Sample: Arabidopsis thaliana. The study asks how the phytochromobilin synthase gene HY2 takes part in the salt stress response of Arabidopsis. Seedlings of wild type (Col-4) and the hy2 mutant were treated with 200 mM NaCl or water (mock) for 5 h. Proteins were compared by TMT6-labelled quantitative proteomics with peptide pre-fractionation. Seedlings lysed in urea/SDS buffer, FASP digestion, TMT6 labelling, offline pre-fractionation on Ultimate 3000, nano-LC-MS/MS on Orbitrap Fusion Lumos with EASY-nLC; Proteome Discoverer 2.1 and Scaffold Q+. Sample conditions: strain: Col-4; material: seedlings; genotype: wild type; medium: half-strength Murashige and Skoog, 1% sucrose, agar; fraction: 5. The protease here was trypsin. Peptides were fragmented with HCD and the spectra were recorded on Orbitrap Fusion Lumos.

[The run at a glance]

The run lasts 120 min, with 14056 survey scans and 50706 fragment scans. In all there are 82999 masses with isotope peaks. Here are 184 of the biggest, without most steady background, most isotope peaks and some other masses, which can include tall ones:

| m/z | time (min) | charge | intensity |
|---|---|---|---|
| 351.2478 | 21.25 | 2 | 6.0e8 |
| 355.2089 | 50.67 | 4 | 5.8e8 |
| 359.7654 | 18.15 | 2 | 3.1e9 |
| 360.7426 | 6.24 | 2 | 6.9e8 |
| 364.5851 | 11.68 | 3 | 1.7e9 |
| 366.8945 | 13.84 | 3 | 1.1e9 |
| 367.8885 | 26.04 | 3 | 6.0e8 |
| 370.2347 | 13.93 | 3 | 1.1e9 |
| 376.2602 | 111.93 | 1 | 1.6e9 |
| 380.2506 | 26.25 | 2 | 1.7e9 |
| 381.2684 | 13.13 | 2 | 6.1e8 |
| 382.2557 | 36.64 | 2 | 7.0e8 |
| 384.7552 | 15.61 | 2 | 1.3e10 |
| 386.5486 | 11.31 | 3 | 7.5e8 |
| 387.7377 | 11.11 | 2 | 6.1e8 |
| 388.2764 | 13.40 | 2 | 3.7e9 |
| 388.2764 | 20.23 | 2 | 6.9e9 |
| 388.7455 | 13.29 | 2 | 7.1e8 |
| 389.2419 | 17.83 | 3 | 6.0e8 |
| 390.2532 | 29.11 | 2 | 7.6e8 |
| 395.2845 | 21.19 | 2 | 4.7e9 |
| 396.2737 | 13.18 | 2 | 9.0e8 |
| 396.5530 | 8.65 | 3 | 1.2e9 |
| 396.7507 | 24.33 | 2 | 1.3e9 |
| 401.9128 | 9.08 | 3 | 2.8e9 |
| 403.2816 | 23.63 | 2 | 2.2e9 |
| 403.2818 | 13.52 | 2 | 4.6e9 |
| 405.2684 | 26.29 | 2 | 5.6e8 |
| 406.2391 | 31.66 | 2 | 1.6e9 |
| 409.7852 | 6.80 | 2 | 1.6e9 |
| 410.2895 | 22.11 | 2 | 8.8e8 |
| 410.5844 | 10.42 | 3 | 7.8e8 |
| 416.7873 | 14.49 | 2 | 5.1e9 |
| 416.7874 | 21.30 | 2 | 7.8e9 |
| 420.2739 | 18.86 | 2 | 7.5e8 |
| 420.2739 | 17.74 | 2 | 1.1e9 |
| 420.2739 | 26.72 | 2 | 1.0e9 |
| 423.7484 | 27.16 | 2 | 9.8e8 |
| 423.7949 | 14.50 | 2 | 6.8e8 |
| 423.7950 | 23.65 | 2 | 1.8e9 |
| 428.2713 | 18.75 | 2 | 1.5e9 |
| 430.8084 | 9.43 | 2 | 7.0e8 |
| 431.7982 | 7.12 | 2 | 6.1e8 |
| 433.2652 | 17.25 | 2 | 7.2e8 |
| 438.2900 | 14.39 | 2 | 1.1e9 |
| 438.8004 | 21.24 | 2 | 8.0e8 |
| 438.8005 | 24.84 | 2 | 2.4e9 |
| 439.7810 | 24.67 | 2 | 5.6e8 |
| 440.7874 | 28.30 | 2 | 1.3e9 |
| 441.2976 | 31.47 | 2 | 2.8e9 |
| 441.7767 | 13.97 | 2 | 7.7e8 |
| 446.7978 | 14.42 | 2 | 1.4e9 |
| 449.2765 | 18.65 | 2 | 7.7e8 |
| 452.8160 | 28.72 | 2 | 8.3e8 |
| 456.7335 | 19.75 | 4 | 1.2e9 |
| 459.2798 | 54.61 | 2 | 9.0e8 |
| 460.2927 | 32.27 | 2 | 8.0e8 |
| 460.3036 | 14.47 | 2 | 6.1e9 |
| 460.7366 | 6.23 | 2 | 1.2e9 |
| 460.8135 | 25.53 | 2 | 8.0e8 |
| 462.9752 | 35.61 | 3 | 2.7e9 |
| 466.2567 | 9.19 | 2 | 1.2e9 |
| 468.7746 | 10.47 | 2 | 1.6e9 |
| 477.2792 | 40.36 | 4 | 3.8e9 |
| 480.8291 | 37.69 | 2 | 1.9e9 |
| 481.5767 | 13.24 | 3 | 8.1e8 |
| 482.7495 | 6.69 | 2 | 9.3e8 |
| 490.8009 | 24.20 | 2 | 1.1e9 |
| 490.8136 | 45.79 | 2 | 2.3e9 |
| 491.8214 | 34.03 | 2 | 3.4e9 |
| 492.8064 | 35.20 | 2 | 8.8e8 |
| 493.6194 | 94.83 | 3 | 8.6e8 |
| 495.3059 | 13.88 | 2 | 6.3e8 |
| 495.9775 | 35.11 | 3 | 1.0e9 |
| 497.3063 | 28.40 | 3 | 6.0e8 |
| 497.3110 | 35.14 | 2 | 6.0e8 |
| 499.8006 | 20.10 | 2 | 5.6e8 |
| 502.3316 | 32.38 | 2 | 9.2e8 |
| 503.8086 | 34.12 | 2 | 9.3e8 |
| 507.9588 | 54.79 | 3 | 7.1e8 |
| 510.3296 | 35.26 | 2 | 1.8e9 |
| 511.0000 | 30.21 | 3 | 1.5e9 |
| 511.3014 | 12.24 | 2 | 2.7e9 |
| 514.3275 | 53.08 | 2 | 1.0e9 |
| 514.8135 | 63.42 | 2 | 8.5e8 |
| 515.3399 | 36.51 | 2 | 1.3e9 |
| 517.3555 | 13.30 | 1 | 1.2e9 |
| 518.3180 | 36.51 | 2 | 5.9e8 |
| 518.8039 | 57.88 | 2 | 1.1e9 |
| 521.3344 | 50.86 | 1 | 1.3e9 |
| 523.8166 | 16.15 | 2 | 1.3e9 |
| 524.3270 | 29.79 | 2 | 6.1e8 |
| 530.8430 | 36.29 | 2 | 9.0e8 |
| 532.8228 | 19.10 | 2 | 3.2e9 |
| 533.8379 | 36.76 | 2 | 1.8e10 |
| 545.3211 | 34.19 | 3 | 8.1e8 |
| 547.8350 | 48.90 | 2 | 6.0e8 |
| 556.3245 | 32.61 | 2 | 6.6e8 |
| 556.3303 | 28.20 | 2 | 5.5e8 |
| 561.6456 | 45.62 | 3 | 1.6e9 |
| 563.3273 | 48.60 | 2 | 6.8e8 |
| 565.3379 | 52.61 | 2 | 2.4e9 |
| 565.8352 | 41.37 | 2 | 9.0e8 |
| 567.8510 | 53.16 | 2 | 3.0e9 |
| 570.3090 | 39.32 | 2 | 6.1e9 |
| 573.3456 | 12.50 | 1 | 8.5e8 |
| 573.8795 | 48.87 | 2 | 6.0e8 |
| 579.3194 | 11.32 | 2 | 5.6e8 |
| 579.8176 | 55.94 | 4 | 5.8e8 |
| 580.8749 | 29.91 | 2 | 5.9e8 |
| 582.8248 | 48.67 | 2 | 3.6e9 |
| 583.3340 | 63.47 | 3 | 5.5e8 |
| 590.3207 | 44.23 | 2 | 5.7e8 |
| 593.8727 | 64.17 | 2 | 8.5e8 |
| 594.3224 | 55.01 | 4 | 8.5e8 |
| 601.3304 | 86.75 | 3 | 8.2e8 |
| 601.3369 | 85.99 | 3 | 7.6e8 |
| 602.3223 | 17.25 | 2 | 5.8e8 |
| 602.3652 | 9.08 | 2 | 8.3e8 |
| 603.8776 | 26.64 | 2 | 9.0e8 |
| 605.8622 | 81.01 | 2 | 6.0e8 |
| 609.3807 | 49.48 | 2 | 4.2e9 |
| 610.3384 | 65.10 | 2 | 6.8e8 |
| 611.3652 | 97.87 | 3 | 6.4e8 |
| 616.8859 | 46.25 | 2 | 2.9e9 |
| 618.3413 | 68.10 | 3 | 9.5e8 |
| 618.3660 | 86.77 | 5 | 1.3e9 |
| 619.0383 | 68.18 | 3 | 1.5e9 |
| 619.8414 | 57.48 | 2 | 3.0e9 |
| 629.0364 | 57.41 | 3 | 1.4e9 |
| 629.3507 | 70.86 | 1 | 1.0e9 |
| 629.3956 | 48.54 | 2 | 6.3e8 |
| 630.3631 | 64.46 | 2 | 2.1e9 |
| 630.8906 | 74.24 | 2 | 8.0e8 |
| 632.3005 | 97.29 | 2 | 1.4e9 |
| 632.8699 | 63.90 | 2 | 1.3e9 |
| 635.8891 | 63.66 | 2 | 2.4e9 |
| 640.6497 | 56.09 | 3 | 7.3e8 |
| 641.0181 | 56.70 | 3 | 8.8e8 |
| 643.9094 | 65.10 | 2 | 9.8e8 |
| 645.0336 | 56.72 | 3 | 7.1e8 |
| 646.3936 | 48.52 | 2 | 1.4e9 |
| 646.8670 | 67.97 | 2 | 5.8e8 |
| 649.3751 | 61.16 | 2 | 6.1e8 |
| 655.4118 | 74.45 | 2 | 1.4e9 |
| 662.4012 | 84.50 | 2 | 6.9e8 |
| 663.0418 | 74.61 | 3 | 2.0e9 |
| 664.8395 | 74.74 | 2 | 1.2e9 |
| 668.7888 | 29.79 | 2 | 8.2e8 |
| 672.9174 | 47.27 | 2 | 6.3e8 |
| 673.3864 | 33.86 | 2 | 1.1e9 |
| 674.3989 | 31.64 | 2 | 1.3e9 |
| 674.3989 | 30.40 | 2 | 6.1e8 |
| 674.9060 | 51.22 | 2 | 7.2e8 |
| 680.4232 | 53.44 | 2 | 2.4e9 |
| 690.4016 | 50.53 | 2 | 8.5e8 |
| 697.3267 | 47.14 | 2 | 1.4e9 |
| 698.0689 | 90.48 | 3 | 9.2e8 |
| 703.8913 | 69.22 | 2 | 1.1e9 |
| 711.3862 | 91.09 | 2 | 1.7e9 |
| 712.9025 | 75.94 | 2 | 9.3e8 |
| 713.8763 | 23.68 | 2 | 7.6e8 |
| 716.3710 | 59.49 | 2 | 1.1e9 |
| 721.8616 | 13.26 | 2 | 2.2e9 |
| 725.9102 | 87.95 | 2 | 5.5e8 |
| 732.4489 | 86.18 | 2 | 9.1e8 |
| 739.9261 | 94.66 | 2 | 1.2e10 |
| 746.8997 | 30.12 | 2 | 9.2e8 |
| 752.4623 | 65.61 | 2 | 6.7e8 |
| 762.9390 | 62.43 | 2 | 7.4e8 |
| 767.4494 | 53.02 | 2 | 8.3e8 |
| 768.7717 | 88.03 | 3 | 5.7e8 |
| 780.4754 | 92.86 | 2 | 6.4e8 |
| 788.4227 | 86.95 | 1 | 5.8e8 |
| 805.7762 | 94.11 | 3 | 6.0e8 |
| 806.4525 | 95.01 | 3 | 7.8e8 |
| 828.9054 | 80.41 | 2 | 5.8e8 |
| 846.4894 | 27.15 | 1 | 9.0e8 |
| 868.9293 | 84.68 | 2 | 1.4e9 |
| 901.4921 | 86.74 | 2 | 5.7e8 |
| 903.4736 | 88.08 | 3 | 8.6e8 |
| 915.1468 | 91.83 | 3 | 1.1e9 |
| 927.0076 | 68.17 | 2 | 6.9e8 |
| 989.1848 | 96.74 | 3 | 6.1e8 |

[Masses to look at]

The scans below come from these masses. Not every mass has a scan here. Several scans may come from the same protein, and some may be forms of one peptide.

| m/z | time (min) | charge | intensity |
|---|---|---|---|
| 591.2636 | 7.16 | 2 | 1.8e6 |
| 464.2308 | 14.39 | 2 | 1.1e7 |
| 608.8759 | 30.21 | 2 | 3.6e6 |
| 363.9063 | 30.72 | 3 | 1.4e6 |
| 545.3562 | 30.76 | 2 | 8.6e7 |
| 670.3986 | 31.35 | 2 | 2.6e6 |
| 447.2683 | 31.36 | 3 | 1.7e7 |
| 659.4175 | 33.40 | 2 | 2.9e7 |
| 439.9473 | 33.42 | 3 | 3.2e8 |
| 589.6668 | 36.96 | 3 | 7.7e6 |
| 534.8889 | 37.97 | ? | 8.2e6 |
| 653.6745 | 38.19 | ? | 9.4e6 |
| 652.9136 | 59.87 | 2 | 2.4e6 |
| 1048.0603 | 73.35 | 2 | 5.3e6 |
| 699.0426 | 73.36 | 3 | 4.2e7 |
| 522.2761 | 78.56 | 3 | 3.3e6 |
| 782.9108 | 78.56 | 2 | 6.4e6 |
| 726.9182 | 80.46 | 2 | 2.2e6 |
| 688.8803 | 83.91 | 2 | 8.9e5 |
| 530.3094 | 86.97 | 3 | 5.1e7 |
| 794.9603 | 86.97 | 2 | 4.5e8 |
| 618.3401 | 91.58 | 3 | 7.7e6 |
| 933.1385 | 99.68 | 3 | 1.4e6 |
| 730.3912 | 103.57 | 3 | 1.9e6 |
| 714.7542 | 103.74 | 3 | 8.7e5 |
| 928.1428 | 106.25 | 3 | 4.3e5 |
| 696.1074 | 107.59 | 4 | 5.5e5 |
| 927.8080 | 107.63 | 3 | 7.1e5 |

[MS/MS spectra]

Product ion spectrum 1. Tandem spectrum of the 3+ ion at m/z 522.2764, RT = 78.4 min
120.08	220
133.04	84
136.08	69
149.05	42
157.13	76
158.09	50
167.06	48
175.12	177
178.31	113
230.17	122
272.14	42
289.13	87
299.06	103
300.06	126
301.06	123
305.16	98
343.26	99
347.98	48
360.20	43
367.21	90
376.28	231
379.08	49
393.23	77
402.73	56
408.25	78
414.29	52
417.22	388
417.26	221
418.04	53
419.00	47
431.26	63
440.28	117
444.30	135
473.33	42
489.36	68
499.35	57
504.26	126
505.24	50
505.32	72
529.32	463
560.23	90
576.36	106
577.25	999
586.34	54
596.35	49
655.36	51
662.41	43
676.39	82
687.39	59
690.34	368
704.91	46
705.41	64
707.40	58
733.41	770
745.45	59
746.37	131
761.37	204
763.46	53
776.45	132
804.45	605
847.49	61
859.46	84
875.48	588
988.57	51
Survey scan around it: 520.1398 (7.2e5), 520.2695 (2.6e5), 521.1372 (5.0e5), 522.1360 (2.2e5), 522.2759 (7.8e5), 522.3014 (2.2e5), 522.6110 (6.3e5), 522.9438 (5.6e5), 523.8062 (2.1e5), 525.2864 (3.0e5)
Peak identities: immonium F at 120.08; immonium C(cam) at 133.04; y1-NH3 at 158.09; y1 at 175.12; cleaved tag at 230.17; y2-NH3 at 272.14; y5^2 at 289.13; b1 at 343.26; y3 at 360.20; b2 at 414.29; y4 at 417.22; b3 at 529.32; y5-NH3 at 560.23; y5 at 577.25; b4 at 676.39; y6 at 690.34; b5 at 733.41; y7 at 761.37; a6 at 776.45; b6 at 804.45; a7 at 847.49; b7 at 875.48; b8 at 988.57
Suggested sequence: [TMT6plex]-LADFGAAIC[Carbamidomethyl]GANR [99%]

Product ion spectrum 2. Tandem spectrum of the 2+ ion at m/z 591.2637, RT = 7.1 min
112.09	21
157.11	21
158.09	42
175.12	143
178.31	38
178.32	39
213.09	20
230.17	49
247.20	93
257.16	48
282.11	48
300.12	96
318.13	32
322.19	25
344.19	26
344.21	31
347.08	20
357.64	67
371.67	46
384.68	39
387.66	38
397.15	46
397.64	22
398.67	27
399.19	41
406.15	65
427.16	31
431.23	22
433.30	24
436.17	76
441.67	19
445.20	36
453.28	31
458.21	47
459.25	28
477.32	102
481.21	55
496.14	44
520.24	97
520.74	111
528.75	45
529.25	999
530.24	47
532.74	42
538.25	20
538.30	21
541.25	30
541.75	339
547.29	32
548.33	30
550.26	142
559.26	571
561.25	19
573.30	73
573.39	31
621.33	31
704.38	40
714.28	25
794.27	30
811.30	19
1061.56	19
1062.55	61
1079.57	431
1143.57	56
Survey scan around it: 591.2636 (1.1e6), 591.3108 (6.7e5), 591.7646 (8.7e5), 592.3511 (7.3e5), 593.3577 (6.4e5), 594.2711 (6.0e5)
Peak identities: nothing assigned
Suggested sequence: unidentified

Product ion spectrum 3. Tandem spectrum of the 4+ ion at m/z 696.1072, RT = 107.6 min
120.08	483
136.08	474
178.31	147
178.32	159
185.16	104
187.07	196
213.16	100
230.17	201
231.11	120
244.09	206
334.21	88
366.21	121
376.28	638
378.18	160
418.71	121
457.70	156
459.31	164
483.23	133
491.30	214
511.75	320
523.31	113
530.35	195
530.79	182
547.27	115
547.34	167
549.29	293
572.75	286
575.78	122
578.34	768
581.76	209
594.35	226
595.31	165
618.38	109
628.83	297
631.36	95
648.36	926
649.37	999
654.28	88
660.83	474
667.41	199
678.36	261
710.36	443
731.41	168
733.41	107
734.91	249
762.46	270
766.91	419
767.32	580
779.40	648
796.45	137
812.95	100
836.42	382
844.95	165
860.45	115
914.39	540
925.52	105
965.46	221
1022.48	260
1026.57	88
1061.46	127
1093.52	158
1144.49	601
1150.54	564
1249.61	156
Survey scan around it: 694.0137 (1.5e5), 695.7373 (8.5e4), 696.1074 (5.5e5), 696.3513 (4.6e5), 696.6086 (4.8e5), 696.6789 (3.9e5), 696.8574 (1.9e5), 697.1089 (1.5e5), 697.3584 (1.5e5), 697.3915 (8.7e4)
Peak identities: immonium F at 120.08; VL-CO internal at 185.16; GE internal at 187.07; VL internal at 213.16; cleaved tag at 230.17; GEG internal at 244.09; y4-CH4SO^2 at 334.21; y4^2 at 366.21; y1 at 376.28; y2-CH4SO at 459.31; y2 at 523.31; y3-CH4SO at 530.35; y7^2 at 530.79; b3 at 549.29; y3 at 594.35; y8^2 at 595.31; y9-CH4SO^2 at 628.83; b4 at 648.36; y9^2 at 660.83; y4-CH4SO at 667.41; y10-CH4SO^2 at 678.36; y10^2 at 710.36; y4 at 731.41; y11-CH4SO^2 at 734.91; y11^2 at 766.91; b5 at 779.40; y5-CH4SO at 796.45; y13-CH4SO^2 at 812.95; b6 at 836.42; y13^2 at 844.95; y5 at 860.45; b7 at 965.46; b8 at 1022.48; b9 at 1093.52; b10 at 1150.54; b11 at 1249.61
Suggested sequence: [TMT6plex]-DGFVMGEGAGVLVMESLEHAM[Oxidation]K[TMT6plex] [99%]

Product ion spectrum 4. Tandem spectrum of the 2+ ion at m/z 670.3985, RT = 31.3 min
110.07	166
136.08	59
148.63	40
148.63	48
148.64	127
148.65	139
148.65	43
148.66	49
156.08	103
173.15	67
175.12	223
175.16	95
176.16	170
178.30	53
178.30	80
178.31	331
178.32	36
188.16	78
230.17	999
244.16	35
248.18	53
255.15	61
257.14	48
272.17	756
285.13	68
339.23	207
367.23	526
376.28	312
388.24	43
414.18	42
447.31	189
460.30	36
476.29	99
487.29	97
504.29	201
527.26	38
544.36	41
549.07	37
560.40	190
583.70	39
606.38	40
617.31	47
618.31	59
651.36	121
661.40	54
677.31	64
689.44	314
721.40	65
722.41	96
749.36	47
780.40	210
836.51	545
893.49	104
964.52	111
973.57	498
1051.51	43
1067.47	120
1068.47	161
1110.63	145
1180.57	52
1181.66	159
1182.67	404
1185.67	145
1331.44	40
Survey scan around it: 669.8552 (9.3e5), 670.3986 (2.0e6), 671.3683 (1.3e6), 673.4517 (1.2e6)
Peak identities: immonium H at 110.07; cleaved tag at 230.17; HF-CO internal at 257.14; HF internal at 285.13; a1 at 339.23; b1 at 367.23; y1 at 376.28; HFE internal at 414.18; y2 at 447.31; a2 at 476.29; y6^2 at 487.29; b2 at 504.29; HFEL internal at 527.26; y3 at 560.40; b3 at 651.36; prec-H2O^2 at 661.40; y4 at 689.44; b4 at 780.40; y5 at 836.51; b5 at 893.49; b6 at 964.52; y6 at 973.57
Suggested sequence: [TMT6plex]-HHFELAK[TMT6plex] [99%]

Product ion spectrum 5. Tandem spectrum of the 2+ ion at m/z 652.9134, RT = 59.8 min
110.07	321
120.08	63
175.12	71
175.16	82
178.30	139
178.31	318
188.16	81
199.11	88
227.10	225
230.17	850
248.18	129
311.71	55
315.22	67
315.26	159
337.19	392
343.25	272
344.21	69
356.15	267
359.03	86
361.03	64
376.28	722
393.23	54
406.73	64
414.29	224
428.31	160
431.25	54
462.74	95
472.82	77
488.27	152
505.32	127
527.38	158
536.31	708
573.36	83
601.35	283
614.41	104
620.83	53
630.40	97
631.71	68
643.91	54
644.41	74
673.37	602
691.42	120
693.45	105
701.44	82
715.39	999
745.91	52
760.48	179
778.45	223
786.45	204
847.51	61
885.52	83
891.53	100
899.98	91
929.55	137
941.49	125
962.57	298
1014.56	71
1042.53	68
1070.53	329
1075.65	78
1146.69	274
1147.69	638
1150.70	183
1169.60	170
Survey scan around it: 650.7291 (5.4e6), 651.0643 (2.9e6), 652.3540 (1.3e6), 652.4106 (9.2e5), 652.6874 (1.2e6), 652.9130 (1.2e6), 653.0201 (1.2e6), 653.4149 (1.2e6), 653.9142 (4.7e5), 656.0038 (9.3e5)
Peak identities: cleaved tag at 230.17; a1 at 315.26; b1 at 343.25; y1 at 376.28; b2 at 414.29; y2 at 505.32; b3 at 527.38; b4 at 614.41; prec-H2O^2 at 643.91; prec-NH3^2 at 644.41; y4 at 691.42; b5 at 701.44; y5 at 778.45; y6 at 891.53; b7 at 929.55; y7 at 962.57
Suggested sequence: [TMT6plex]-IALSSVEK[TMT6plex] [99%]

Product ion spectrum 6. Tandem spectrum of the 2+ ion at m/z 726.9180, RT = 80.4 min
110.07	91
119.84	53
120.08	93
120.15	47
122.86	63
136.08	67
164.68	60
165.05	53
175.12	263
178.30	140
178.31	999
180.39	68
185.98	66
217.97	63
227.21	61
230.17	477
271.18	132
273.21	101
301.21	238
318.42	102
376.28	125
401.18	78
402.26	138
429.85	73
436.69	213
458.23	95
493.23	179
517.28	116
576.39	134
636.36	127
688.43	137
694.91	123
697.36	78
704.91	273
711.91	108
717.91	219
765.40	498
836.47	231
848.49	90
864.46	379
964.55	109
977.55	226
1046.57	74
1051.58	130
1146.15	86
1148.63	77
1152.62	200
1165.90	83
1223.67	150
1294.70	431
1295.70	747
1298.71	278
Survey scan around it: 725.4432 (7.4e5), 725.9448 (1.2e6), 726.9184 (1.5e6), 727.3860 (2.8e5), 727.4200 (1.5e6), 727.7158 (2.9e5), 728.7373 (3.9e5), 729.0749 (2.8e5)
Peak identities: immonium F at 120.08; y1 at 175.12; cleaved tag at 230.17; y2-NH3 at 271.18; a1 at 273.21; b1 at 301.21; b2 at 402.26; y9-H2O^2 at 517.28; b4 at 636.36; y6 at 688.43; prec-H2O^2 at 717.91; b5 at 765.40; a6 at 836.47; b6 at 864.46; y8 at 964.55; b7 at 977.55; b8-H2O at 1046.57; y9 at 1051.58; y10 at 1152.62
Suggested sequence: [TMT6plex]-ATSFEVISTLR [99%]

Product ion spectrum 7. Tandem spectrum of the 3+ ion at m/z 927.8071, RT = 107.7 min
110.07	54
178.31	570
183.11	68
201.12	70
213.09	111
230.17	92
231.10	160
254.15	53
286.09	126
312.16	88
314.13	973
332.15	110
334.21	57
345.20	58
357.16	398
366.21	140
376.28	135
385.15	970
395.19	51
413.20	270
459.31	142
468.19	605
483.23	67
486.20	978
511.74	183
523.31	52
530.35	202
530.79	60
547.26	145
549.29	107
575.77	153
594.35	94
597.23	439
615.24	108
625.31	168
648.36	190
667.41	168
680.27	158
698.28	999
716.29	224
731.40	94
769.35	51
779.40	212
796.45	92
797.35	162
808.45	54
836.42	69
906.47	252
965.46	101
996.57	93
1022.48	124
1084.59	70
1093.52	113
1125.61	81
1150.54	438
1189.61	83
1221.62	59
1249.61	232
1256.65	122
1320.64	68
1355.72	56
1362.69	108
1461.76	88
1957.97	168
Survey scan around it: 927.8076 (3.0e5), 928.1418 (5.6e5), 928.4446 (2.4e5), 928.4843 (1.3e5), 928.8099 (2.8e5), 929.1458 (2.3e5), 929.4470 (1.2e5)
The same neutral mass as scan 3, in a different charge state and at about the same time. The peaks in common include scan 3's b10, b11, y1, y2, y3, y4, y4^2 and y7^2.
Peak identities: immonium H at 110.07; cleaved tag at 230.17; y4-CH4SO^2 at 334.21; b1 at 345.20; y4^2 at 366.21; y1 at 376.28; y2-CH4SO at 459.31; y2 at 523.31; y3-CH4SO at 530.35; y7^2 at 530.79; b3 at 549.29; y3 at 594.35; b4 at 648.36; y4-CH4SO at 667.41; y4 at 731.40; b5 at 779.40; y5-CH4SO at 796.45; b6 at 836.42; prec-CH4SO^3 at 906.47; b7 at 965.46; y7-CH4SO at 996.57; b8 at 1022.48; b9 at 1093.52; y8-CH4SO at 1125.61; b10 at 1150.54; y8 at 1189.61; b11 at 1249.61; y9-CH4SO at 1256.65; y9 at 1320.64; y10-CH4SO at 1355.72; b12 at 1362.69; b13 at 1461.76
Suggested sequence: [TMT6plex]-DGFVMGEGAGVLVMESLEHAM[Oxidation]K[TMT6plex] [99%]

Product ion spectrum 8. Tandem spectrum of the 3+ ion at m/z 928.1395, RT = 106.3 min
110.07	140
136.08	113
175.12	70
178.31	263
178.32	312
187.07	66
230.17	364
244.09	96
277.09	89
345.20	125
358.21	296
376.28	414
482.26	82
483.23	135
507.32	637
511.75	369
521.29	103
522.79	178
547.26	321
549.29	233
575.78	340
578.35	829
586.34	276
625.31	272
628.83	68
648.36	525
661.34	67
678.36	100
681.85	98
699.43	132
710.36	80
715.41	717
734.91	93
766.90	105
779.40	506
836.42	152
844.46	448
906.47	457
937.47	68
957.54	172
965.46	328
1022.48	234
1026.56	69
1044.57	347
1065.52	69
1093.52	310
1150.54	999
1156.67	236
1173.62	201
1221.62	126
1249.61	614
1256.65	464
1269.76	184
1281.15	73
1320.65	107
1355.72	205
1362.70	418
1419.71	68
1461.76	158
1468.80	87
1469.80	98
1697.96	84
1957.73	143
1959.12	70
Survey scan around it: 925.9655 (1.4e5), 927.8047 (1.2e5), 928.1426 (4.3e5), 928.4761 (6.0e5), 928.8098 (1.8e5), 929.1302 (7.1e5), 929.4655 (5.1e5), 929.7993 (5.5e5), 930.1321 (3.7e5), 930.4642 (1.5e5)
Peak identities: immonium H at 110.07; GE internal at 187.07; cleaved tag at 230.17; GEG internal at 244.09; M[Oxidation]E internal at 277.09; b1 at 345.20; y4^2 at 358.21; y1 at 376.28; y2 at 507.32; a3 at 521.29; y7^2 at 522.79; b3 at 549.29; y3 at 578.35; b4 at 648.36; y10-CH4SO^2 at 678.36; y10^2 at 710.36; y4 at 715.41; y11-CH4SO^2 at 734.91; y11^2 at 766.90; b5 at 779.40; b6 at 836.42; y5 at 844.46; prec-CH4SO^3 at 906.47; a7 at 937.47; y6 at 957.54; b7 at 965.46; b8 at 1022.48; y7-H2O at 1026.56; y7 at 1044.57; a9 at 1065.52; b9 at 1093.52; b10 at 1150.54; y8 at 1173.62; a11 at 1221.62; b11 at 1249.61; y9-CH4SO at 1256.65; y9 at 1320.65; y10-CH4SO at 1355.72; b12 at 1362.70; y10 at 1419.71; b13 at 1461.76; y11-CH4SO at 1468.80; y11-CH4SO iso1 at 1469.80
Suggested sequence: [TMT6plex]-DGFVMGEGAGVLVM[Oxidation]ESLEHAMK[TMT6plex] at M+1 [99%]

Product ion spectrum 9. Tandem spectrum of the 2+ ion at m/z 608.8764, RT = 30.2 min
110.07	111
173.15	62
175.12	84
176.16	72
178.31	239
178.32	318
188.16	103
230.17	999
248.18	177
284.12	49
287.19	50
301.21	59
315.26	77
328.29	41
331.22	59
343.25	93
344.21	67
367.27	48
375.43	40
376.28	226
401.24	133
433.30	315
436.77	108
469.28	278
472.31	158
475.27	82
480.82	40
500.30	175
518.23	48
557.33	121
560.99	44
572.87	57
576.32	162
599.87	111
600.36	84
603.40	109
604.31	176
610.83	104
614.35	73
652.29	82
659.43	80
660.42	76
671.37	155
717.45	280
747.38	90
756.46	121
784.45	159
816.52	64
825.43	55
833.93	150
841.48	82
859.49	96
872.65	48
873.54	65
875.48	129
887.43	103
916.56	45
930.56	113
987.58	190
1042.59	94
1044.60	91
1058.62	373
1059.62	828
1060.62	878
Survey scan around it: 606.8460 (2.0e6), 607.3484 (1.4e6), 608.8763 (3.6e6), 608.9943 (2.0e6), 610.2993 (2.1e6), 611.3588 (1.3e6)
Peak identities: cleaved tag at 230.17; b1 at 287.19; b2 at 344.21; y1 at 376.28; b3 at 401.24; y2 at 433.30; a4 at 472.31; b4 at 500.30; b5 at 557.33; prec-H2O^2 at 599.87; prec-NH3^2 at 600.36; y4 at 603.40; b6 at 614.35; y5 at 660.42; b7 at 671.37; y6 at 717.45; a8 at 756.46; b8 at 784.45; y7 at 816.52; b9 at 841.48; y8 at 873.54; y9 at 930.56
Suggested sequence: [TMT6plex]-GGGVGGGIGK[TMT6plex] [99%]

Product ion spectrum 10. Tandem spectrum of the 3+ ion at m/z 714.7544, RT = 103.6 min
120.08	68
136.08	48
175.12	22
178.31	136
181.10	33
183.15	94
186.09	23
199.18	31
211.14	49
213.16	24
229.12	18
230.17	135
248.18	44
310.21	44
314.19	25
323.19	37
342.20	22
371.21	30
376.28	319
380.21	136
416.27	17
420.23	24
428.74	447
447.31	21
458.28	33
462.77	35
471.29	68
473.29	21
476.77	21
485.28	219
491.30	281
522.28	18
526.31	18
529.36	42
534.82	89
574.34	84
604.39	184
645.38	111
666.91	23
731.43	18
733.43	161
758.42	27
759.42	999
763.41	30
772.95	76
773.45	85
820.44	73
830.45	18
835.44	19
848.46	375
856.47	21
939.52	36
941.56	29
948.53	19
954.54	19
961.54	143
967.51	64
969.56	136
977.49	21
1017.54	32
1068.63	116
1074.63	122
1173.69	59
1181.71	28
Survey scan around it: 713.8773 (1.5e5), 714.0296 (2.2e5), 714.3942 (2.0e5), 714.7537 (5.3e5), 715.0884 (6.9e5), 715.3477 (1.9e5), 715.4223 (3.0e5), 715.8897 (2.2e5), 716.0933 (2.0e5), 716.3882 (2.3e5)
Peak identities: PL-CO internal at 183.15; AN internal at 186.09; PL internal at 211.14; LV internal at 213.16; ID internal at 229.12; cleaved tag at 230.17; PLV internal at 310.21; LID internal at 342.20; y1 at 376.28; b2 at 416.27; b3 at 473.29; y2 at 491.30; b4 at 574.34; y3 at 604.39; b5 at 645.38; a6 at 731.43; y4 at 733.43; b6 at 759.42; y5-H2O at 830.45; y5 at 848.46; b7 at 856.47; a8 at 941.56; y6 at 961.54; b8 at 969.56; b9 at 1068.63; y7 at 1074.63; y8 at 1173.69; b10 at 1181.71
Suggested sequence: [TMT6plex]-SVGTANPLVLIDEIDK[TMT6plex] [99%]

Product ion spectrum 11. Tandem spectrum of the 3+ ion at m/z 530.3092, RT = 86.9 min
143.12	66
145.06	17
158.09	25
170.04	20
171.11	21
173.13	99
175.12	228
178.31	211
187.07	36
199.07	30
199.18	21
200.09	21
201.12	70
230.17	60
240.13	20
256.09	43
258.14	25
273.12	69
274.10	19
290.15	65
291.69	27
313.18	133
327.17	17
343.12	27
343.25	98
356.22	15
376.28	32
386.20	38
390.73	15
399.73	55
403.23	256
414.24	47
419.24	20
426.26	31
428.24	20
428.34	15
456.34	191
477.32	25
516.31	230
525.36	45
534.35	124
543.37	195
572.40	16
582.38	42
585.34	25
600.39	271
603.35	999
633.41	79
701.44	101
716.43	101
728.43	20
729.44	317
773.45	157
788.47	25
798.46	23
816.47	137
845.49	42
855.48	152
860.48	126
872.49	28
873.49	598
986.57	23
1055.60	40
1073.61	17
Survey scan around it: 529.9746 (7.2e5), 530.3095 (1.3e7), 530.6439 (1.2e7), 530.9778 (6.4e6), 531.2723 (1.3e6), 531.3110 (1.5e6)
Peak identities: GI-CO internal at 143.12; SG internal at 145.06; y1-NH3 at 158.09; GI internal at 171.11; LS-CO internal at 173.13; y1 at 175.12; GE internal at 187.07; LS internal at 201.12; cleaved tag at 230.17; LSG-H2O internal at 240.13; SGE-H2O internal at 256.09; LSG internal at 258.14; y2-NH3 at 273.12; SGE internal at 274.10; y2 at 290.15; b1 at 343.25; y3-NH3 at 386.20; y3 at 403.23; a2 at 428.34; b2 at 456.34; y4 at 516.31; b3-H2O at 525.36; b3 at 543.37; a4 at 572.40; b4-H2O at 582.38; y5-H2O at 585.34; b4 at 600.39; y5 at 603.35; a5 at 701.44; y6 at 716.43; b5 at 729.44; y7 at 773.45; a6 at 788.47; b6-H2O at 798.46; b6 at 816.47; a7 at 845.49; b7-H2O at 855.48; y8 at 860.48; b7 at 873.49; b8 at 986.57; b9-H2O at 1055.60; b9 at 1073.61
Suggested sequence: [TMT6plex]-LLSGESGISLIDR [99%]

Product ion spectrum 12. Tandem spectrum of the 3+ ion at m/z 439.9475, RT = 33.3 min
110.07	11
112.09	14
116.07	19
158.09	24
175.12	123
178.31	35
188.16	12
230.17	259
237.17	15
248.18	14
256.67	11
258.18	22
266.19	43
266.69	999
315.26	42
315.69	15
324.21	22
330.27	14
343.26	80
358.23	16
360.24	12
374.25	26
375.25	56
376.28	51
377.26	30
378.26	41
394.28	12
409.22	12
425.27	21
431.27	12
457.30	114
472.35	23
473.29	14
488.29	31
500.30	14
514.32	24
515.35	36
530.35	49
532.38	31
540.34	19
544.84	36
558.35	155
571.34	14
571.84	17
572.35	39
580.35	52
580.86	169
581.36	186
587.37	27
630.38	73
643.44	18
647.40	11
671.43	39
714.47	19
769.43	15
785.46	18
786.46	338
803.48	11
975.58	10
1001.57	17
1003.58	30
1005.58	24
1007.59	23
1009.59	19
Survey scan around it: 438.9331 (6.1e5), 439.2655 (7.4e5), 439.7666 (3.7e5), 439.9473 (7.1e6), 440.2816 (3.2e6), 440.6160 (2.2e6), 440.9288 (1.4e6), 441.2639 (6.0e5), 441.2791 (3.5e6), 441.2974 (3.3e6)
Peak identities: immonium R-NH3 at 112.09; y1-NH3 at 158.09; y1 at 175.12; cleaved tag at 230.17; y2-NH3^2 at 258.18; y2^2 at 266.69; a1 at 315.26; y3-NH3^2 at 315.69; y3^2 at 324.21; b1 at 343.26; y5^2 at 431.27; b2 at 457.30; DK[TMT6plex] internal at 473.29; y6^2 at 488.29; y2-NH3 at 515.35; a3 at 530.35; y2 at 532.38; b3-H2O at 540.34; b3 at 558.35; y3-NH3 at 630.38; a4 at 643.44; y3 at 647.40; b4 at 671.43; b5-NH3 at 769.43; b5 at 786.46; y6 at 975.58
Suggested sequence: [TMT6plex]-LNTIDK[TMT6plex]R [99%]

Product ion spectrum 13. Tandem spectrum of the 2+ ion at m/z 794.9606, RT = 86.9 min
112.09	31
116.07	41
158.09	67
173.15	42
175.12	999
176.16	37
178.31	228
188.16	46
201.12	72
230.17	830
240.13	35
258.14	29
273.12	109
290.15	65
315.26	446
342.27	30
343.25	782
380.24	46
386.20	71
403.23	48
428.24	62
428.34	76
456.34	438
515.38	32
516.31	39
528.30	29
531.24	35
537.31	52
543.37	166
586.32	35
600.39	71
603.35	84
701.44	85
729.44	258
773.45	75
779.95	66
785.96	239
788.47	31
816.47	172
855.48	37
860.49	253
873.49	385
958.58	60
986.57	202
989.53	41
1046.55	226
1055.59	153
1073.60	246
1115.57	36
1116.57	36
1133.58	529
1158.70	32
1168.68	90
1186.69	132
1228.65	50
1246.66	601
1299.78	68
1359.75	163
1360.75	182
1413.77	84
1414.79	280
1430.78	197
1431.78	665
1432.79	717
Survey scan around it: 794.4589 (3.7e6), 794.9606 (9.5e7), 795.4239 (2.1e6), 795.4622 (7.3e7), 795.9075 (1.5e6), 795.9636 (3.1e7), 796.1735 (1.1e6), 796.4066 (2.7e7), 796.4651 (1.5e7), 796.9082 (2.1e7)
Same neutral mass as scan 11, in a different charge state and at about the same time. The peaks in common include scan 11's b9, y1, y2, y3, y4, y5, y7 and y8.
Peak identities: immonium R-NH3 at 112.09; y1-NH3 at 158.09; y1 at 175.12; LS internal at 201.12; cleaved tag at 230.17; LSG-H2O internal at 240.13; LSG internal at 258.14; y2-NH3 at 273.12; y2 at 290.15; a1 at 315.26; b1 at 343.25; y3-NH3 at 386.20; y3 at 403.23; a2 at 428.34; b2 at 456.34; a3 at 515.38; y4 at 516.31; b3 at 543.37; y5-NH3 at 586.32; b4 at 600.39; y5 at 603.35; a5 at 701.44; b5 at 729.44; y7 at 773.45; prec-H2O^2 at 785.96; a6 at 788.47; b6 at 816.47; b7-H2O at 855.48; y8 at 860.49; b7 at 873.49; a8 at 958.58; b8 at 986.57; y9 at 989.53; y10 at 1046.55; b9-H2O at 1055.59; b9 at 1073.60; y11-H2O at 1115.57; y11-H2O iso1 at 1116.57; y11 at 1133.58; a10 at 1158.70; b10-H2O at 1168.68; b10 at 1186.69; y12-H2O at 1228.65; y12 at 1246.66; b11 at 1299.78
Suggested sequence: [TMT6plex]-LLSGESGISLIDR [99%]

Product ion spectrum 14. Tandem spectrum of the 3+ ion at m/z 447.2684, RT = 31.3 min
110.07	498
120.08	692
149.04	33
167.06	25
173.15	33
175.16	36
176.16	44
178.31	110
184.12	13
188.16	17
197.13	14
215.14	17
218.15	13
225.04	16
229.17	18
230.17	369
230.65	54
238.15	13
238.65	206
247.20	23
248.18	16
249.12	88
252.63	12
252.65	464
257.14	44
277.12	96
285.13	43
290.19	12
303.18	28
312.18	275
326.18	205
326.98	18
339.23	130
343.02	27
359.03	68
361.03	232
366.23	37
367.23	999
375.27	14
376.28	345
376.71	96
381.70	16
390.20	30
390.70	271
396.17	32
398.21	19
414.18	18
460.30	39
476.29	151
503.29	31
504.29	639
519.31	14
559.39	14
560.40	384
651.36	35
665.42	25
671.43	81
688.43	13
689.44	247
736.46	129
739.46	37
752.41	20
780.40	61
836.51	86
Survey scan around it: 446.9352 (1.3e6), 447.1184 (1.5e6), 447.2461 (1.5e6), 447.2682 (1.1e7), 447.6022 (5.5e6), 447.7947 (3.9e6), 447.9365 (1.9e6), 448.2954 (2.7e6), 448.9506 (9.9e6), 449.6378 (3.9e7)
The same neutral mass as scan 4, in a different charge state and at about the same time. The peaks in common include scan 4's b1, b2, b3, b4, y1, y3, y4 and y5.
Peak identities: immonium H at 110.07; immonium F at 120.08; b1^2 at 184.12; cleaved tag at 230.17; FE-CO internal at 249.12; b2^2 at 252.65; HF-CO internal at 257.14; FE internal at 277.12; HF internal at 285.13; b3^2 at 326.18; a1 at 339.23; b1 at 367.23; y1 at 376.28; b4-H2O^2 at 381.70; FEL internal at 390.20; b4^2 at 390.70; HFE-H2O internal at 396.17; HFE internal at 414.18; a2 at 476.29; b2 at 504.29; y3 at 560.40; b3 at 651.36; y4-H2O at 671.43; y4 at 689.44; a4 at 752.41; b4 at 780.40; y5 at 836.51
Suggested sequence: [TMT6plex]-HHFELAK[TMT6plex] [95%]

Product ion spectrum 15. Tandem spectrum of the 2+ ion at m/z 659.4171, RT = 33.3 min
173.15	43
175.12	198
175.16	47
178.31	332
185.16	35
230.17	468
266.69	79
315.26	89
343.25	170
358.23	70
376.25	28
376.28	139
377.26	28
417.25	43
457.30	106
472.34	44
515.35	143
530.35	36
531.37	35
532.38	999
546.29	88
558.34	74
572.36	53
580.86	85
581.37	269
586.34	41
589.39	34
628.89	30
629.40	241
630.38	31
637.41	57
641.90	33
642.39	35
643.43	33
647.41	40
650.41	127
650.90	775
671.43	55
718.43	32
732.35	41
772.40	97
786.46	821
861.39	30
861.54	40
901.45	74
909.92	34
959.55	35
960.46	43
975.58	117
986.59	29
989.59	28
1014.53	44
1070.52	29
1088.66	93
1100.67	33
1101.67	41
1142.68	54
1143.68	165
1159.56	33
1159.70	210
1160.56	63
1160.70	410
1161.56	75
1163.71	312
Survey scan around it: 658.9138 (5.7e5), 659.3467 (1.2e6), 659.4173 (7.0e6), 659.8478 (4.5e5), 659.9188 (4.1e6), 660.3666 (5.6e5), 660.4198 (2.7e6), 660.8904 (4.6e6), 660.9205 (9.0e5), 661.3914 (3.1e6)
Same neutral mass as scan 12, in a different charge state and at about the same time. The peaks in common include scan 12's b2, b3, b4, b5, y1, y2, y3 and y6.
Peak identities: y1 at 175.12; cleaved tag at 230.17; a1 at 315.26; b1 at 343.25; b2 at 457.30; y2-NH3 at 515.35; a3 at 530.35; y2 at 532.38; b3 at 558.34; b6^2 at 572.36; y3-H2O at 629.40; y3-NH3 at 630.38; a4 at 643.43; y3 at 647.41; prec-H2O^2 at 650.41; prec-NH3^2 at 650.90; b4 at 671.43; b5 at 786.46; y5 at 861.54; y6 at 975.58
Suggested sequence: [TMT6plex]-LNTIDK[TMT6plex]R [98%]
Likely co-fragmented peptide: [TMT6plex]-QVEADELER (2+, m/z 659.35): y3 at 417.25; y4 at 546.29; b3 at 586.34; y6 at 732.35; b5 at 772.40; y7 at 861.39; b6 at 901.45; y8 at 960.46; b7 at 1014.53

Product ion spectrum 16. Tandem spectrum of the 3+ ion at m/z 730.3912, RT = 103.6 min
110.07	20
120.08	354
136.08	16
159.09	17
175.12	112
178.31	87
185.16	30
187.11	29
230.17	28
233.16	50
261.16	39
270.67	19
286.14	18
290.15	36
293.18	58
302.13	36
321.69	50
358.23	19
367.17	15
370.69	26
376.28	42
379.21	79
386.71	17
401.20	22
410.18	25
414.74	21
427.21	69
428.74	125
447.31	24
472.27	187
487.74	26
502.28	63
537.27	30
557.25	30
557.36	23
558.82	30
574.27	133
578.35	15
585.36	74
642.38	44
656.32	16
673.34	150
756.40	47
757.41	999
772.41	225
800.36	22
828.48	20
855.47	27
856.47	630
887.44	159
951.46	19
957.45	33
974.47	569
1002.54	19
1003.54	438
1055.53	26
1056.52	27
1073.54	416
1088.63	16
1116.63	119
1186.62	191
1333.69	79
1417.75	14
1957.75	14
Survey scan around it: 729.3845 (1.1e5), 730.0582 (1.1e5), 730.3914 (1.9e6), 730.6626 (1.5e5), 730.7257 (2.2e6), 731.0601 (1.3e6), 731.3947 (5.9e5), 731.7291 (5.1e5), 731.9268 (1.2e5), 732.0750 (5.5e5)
Peak identities: immonium H at 110.07; immonium F at 120.08; y1 at 175.12; VS internal at 187.11; cleaved tag at 230.17; FL-CO internal at 233.16; FL internal at 261.16; IGD internal at 286.14; y2 at 290.15; VSD internal at 302.13; b2 at 358.23; y6^2 at 386.71; VSDV internal at 401.20; y3-NH3 at 410.18; y3 at 427.21; b3 at 472.27; y8^2 at 487.74; y9^2 at 537.27; y4-NH3 at 557.25; a4 at 557.36; y4 at 574.27; b4 at 585.36; b5 at 642.38; y5-NH3 at 656.32; y5 at 673.34; b6 at 757.41; y6 at 772.41; a7 at 828.48; b7 at 856.47; y7 at 887.44; y8-NH3 at 957.45; y8 at 974.47; b8 at 1003.54; y9-H2O at 1055.53; y9-NH3 at 1056.52; y9 at 1073.54; a9 at 1088.63; b9 at 1116.63; y10 at 1186.62; y11 at 1333.69; b12 at 1417.75
Suggested sequence: [TMT6plex]-GANIGDVFLVSDVVFHDR [99%]

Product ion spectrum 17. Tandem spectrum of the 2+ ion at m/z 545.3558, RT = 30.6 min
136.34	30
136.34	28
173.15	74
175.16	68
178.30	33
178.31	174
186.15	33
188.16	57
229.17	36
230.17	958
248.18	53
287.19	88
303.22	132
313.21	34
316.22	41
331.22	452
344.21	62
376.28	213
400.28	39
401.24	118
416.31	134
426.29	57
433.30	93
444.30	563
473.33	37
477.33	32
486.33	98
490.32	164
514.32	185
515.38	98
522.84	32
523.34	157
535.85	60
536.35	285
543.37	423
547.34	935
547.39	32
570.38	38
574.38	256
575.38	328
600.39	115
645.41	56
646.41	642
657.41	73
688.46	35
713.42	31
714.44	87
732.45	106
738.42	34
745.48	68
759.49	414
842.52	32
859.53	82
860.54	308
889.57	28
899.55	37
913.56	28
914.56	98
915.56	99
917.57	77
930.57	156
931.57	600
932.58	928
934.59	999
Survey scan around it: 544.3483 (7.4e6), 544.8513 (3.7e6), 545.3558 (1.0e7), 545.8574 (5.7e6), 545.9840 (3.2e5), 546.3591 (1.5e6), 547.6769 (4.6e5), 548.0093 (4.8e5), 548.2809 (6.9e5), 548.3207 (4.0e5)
Peak identities: cleaved tag at 230.17; a1 at 303.22; b1 at 331.22; y1 at 376.28; a2 at 416.31; b2-H2O at 426.29; y2 at 433.30; b2 at 444.30; y3 at 490.32; a3 at 515.38; prec-H2O^2 at 536.35; b3 at 543.37; y4 at 547.34; b4 at 600.39; y5 at 646.41; b5 at 657.41; b6 at 714.44; y6 at 759.49
Suggested sequence: [TMT6plex]-TLVGGGK[TMT6plex] [99%]

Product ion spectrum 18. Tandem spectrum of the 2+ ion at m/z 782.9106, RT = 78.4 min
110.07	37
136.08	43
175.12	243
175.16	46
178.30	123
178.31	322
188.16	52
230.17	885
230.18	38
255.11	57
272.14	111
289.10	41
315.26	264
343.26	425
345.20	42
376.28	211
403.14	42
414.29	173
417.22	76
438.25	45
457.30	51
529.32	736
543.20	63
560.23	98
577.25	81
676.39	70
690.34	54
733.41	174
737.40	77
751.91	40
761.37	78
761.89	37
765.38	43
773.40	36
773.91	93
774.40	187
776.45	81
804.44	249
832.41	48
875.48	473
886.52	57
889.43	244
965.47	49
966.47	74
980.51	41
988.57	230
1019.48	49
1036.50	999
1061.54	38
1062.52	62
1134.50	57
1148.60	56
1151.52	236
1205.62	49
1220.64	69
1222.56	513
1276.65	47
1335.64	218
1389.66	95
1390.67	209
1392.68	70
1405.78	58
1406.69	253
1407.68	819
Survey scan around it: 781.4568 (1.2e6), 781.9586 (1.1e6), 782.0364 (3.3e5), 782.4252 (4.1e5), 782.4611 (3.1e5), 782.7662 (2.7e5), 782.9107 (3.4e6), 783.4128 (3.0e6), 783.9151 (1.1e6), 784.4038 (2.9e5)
The same neutral mass as scan 1, at another charge and at about the same time. The peaks in common include scan 1's b6, b7, b8, y1, y4, y5, y6 and y7.
Peak identities: y1 at 175.12; cleaved tag at 230.17; y2-NH3 at 272.14; C[Carbamidomethyl]GA internal at 289.10; a1 at 315.26; b1 at 343.26; C[Carbamidomethyl]GAN internal at 403.14; b2 at 414.29; y4 at 417.22; b3 at 529.32; y5-NH3 at 560.23; y5 at 577.25; b4 at 676.39; y6 at 690.34; b5 at 733.41; y7 at 761.37; prec-H2O^2 at 773.91; prec-NH3^2 at 774.40; a6 at 776.45; b6 at 804.44; y8 at 832.41; b7 at 875.48; y9 at 889.43; b8 at 988.57; y10-NH3 at 1019.48; y10 at 1036.50; y11-NH3 at 1134.50; b9 at 1148.60; y11 at 1151.52; b10 at 1205.62; y12 at 1222.56; b11 at 1276.65
Suggested sequence: [TMT6plex]-LADFGAAIC[Carbamidomethyl]GANR [99%]

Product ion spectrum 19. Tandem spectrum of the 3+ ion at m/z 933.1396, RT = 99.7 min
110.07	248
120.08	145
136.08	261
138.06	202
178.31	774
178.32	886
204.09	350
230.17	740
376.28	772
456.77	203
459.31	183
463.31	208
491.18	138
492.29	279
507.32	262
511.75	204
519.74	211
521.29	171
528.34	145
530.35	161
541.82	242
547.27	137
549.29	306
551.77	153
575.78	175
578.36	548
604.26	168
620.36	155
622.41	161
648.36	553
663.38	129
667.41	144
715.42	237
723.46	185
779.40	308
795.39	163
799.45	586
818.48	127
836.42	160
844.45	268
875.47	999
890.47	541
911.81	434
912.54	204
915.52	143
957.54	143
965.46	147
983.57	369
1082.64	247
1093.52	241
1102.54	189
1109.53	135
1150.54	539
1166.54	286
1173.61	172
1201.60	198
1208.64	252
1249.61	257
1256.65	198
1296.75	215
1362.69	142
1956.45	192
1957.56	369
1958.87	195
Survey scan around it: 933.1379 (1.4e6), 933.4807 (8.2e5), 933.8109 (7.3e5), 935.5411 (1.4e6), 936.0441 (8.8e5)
Relative to scan 3, the neutral mass is about 16.00 Da heavier. Shared peaks include that scan's b3, b4 and y1. Moved by the same mass: scan 3's b5 to 795.39, b9 to 1109.53, b10 to 1166.54.
Peak identities: immonium H at 110.07; immonium F at 120.08; cleaved tag at 230.17; y1 at 376.28; y2 at 507.32; a3 at 521.29; b3 at 549.29; y3 at 578.36; a4 at 620.36; b4 at 648.36; y4 at 715.42; b5 at 795.39; y5 at 844.45; prec-CH4SO^3 at 911.81; y6 at 957.54; b10-CH4SO at 1102.54; b9 at 1109.53; b10 at 1166.54; y8 at 1173.61; b11-CH4SO at 1201.60; y9-CH4SO at 1256.65
Suggested sequence: [TMT6plex]-DGFVM[Oxidation]GEGAGVLVM[Oxidation]ESLEHAMK[TMT6plex] [90%] or [TMT6plex]-DGFVMGEGAGVLVM[Oxidation]ESLEH[Oxidation]AMK[TMT6plex] [10%]
The fragments leave the site open.
Likely co-fragmented peptide: [TMT6plex]-GLQVGDLAVVDISATTIDEDGSTGQAIPDAESK[TMT6plex] (4+, m/z 933.49): y2 at 463.31; b3 at 528.34; y4 at 663.38; b6 at 799.45; y6 at 875.47; b7 at 912.54; b8 at 983.57; b9 at 1082.64

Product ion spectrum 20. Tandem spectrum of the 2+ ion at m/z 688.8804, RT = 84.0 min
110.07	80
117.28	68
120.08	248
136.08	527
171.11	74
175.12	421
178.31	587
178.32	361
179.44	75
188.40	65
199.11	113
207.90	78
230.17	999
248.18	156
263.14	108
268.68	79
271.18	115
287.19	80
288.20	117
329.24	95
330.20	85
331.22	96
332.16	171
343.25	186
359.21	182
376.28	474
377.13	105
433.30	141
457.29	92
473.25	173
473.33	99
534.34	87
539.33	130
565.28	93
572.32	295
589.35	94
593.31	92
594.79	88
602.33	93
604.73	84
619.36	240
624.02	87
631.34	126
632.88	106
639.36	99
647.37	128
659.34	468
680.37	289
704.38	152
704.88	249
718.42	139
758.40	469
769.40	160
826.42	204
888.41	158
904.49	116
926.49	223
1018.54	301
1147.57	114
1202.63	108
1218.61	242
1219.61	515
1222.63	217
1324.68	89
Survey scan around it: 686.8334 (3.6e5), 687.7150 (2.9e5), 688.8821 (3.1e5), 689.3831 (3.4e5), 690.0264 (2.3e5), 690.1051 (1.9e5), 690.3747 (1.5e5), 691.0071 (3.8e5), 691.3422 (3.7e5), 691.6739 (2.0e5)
Peak identities: immonium Y at 136.08; y1 at 175.12; cleaved tag at 230.17; y2-NH3 at 271.18; y2 at 288.20; a1 at 331.22; PAY internal at 332.16; b1 at 359.21; b2 at 473.25; y5-NH3 at 602.33; y5 at 619.36; a3 at 631.34; b3 at 659.34; prec-NH3^2 at 680.37; y6 at 718.42; b4 at 758.40; y7 at 904.49; b6 at 926.49; y8 at 1018.54; b8 at 1202.63
Suggested sequence: [TMT6plex]-ENWVPAYLR [99%]

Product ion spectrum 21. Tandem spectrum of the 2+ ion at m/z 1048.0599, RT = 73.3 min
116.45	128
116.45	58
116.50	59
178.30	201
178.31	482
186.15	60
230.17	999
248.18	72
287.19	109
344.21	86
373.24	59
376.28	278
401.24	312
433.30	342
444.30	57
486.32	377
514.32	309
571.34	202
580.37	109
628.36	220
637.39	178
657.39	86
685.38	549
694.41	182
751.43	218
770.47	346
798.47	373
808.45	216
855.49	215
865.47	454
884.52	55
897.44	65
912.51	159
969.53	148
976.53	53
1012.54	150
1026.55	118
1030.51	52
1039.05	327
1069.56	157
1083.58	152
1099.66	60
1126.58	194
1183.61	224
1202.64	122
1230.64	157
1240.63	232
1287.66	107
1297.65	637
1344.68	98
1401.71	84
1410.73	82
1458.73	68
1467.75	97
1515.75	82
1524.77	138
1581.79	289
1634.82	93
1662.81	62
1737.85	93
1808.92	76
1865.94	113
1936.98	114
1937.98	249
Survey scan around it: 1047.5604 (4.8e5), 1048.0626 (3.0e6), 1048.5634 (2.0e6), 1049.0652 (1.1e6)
Peak identities: cleaved tag at 230.17; b1 at 287.19; b2 at 344.21; a3 at 373.24; y1 at 376.28; b3 at 401.24; y2 at 433.30; a4 at 486.32; b4 at 514.32; b5 at 571.34; y3 at 580.37; b6 at 628.36; y4 at 637.39; a7 at 657.39; b7 at 685.38; y5 at 694.41; y6 at 751.43; a8 at 770.47; b8 at 798.47; y7 at 808.45; b9 at 855.49; y8 at 865.47; a10 at 884.52; b10 at 912.51; b11 at 969.53; y9 at 1012.54; b12 at 1026.55; prec-H2O^2 at 1039.05; y10 at 1069.56; b13 at 1083.58; y11 at 1126.58; y12 at 1183.61; a14 at 1202.64; b14 at 1230.64; y13 at 1240.63; b15 at 1287.66; y14 at 1297.65; b16 at 1344.68; b17 at 1401.71; y15 at 1410.73; b18 at 1458.73; y16 at 1467.75; b19 at 1515.75; y17 at 1524.77; y18 at 1581.79; a20 at 1634.82; b20 at 1662.81; y21 at 1808.92
Suggested sequence: [TMT6plex]-GGGIGGGIGGGGGFGGGGGFGK[TMT6plex] [99%]

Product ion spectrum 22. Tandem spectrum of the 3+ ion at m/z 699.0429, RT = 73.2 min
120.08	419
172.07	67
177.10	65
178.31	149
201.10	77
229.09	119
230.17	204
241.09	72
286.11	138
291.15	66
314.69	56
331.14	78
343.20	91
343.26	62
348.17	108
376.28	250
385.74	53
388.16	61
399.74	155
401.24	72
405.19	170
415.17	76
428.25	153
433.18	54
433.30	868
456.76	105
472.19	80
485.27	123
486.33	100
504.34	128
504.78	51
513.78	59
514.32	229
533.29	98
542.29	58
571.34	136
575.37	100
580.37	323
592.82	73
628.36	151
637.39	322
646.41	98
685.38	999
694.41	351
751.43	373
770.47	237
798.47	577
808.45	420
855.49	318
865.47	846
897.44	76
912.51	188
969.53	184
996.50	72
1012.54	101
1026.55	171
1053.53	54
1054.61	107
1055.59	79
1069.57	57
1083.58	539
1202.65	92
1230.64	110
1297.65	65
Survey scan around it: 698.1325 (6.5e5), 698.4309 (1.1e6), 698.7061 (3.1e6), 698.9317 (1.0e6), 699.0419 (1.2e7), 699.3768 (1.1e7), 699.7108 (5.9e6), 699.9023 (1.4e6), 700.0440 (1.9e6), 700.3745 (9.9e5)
Same neutral mass as scan 21, in a different charge state and at about the same time. The peaks in common include that scan's y4, y5, y6, y7, y8, y9, y10 and y14.
Peak identities: immonium F at 120.08; GGG internal at 172.07; GGGG internal at 229.09; cleaved tag at 230.17; y1 at 376.28; b3 at 401.24; y2 at 433.30; a4 at 486.33; b4 at 514.32; b5 at 571.34; y3 at 580.37; b6 at 628.36; y4 at 637.39; b7 at 685.38; y5 at 694.41; y6 at 751.43; a8 at 770.47; b8 at 798.47; y7 at 808.45; b9 at 855.49; y8 at 865.47; b10 at 912.51; b11 at 969.53; y9 at 1012.54; b12 at 1026.55; y10 at 1069.57; b13 at 1083.58; a14 at 1202.65; b14 at 1230.64; y14 at 1297.65
Suggested sequence: [TMT6plex]-GGGIGGGIGGGGGFGGGGGFGK[TMT6plex] [99%]

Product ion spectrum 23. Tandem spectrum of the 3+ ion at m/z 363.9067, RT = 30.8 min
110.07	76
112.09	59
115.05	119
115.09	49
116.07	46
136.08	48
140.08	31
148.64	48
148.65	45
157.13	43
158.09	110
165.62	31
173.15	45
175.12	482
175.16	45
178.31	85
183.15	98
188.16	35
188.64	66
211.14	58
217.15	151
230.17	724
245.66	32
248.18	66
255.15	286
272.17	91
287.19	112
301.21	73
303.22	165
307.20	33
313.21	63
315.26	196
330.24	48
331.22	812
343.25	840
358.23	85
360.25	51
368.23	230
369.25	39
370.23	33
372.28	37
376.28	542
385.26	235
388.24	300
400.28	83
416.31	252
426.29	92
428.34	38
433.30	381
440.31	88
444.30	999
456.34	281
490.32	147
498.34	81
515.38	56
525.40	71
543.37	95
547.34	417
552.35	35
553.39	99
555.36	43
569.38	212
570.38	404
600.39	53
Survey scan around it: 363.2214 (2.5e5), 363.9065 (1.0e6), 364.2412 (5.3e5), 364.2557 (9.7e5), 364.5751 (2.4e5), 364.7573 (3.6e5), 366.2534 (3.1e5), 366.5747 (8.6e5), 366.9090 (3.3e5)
The same neutral mass as scan 17, at another charge and at about the same time. The peaks in common include that scan's b1, b2, b3, b4, y1, y2, y3 and y4.
Peak identities: GG internal at 115.05; y1^2 at 188.64; y2^2 at 217.15; cleaved tag at 230.17; y3^2 at 245.66; a1 at 303.22; b1 at 331.22; prec-NH3^3 at 358.23; y1 at 376.28; a2 at 416.31; b2-H2O at 426.29; y2 at 433.30; b2 at 444.30; y3 at 490.32; a3 at 515.38; b3 at 543.37; y4 at 547.34; b4 at 600.39
Suggested sequence: [TMT6plex]-TLVGGGK[TMT6plex] [98%]

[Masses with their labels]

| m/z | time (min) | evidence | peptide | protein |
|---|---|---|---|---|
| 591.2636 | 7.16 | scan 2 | unknown | - |
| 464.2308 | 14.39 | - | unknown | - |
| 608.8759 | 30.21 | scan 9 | [TMT6plex]-GGGVGGGIGK[TMT6plex] | KRATOS |
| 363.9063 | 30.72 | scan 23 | [TMT6plex]-TLVGGGK[TMT6plex] | KRATOS |
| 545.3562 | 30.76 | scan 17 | [TMT6plex]-TLVGGGK[TMT6plex] | KRATOS |
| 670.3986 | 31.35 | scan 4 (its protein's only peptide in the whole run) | [TMT6plex]-HHFELAK[TMT6plex] | glucose-6-phosphate 1-epimerase (A0A178UC08) (rests on one peptide) |
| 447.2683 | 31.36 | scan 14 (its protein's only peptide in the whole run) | [TMT6plex]-HHFELAK[TMT6plex] | glucose-6-phosphate 1-epimerase (A0A178UC08) (rests on one peptide) |
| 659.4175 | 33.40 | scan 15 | [TMT6plex]-LNTIDK[TMT6plex]R | KAS1 |
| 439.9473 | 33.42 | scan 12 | [TMT6plex]-LNTIDK[TMT6plex]R | KAS1 |
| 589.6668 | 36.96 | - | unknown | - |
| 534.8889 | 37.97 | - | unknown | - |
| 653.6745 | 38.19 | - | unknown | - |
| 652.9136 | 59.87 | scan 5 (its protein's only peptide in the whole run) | [TMT6plex]-IALSSVEK[TMT6plex] | hypothetical protein (A0A178UGH0) (rests on one peptide) |
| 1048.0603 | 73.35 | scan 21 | [TMT6plex]-GGGIGGGIGGGGGFGGGGGFGK[TMT6plex] | KRATOS |
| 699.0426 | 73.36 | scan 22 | [TMT6plex]-GGGIGGGIGGGGGFGGGGGFGK[TMT6plex] | KRATOS |
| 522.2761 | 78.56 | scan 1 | [TMT6plex]-LADFGAAIC[Carbamidomethyl]GANR | LON1 |
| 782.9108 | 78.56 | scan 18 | [TMT6plex]-LADFGAAIC[Carbamidomethyl]GANR | LON1 |
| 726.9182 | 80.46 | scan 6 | [TMT6plex]-ATSFEVISTLR | LON1 |
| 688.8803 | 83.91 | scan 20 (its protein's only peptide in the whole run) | [TMT6plex]-ENWVPAYLR | FRS12 (rests on one peptide) |
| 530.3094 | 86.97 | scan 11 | [TMT6plex]-LLSGESGISLIDR | KAS1 |
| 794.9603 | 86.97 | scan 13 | [TMT6plex]-LLSGESGISLIDR | KAS1 |
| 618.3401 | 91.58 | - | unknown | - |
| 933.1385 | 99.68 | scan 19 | [TMT6plex]-DGFVM[Oxidation]GEGAGVLVM[Oxidation]ESLEHAMK[TMT6plex] (site uncertain) | KAS1 |
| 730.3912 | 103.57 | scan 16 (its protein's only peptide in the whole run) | [TMT6plex]-GANIGDVFLVSDVVFHDR | MTN1 (rests on one peptide) |
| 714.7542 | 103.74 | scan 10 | [TMT6plex]-SVGTANPLVLIDEIDK[TMT6plex] | LON1 |
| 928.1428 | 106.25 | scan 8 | [TMT6plex]-DGFVMGEGAGVLVM[Oxidation]ESLEHAMK[TMT6plex] at M+1 | KAS1 |
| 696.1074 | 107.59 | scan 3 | [TMT6plex]-DGFVMGEGAGVLVMESLEHAM[Oxidation]K[TMT6plex] | KAS1 |
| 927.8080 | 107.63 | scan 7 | [TMT6plex]-DGFVMGEGAGVLVMESLEHAM[Oxidation]K[TMT6plex] | KAS1 |

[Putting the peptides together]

- Scans 1, 6, 10 and 18: 3 peptides of Lon protease homolog 1, mitochondrial (LON1, P93655). These scans cover residues 232-242, 270-282 and 520-535 of its 940 residues.
- Scans 3, 7, 8, 11, 12, 13, 15 and 19: 3 peptides of 3-oxoacyl-[acyl-carrier-protein] synthase I, chloroplastic (KAS1, P52410). These scans cover residues 85-97, 153-159 and 288-309 of its 473 residues.
- Scans 9, 17, 21, 22 and 23: 3 peptides of Transmembrane protein (KRATOS, Q9LW52). These scans cover residues 38-44, 137-146 and 371-392 of its 452 residues.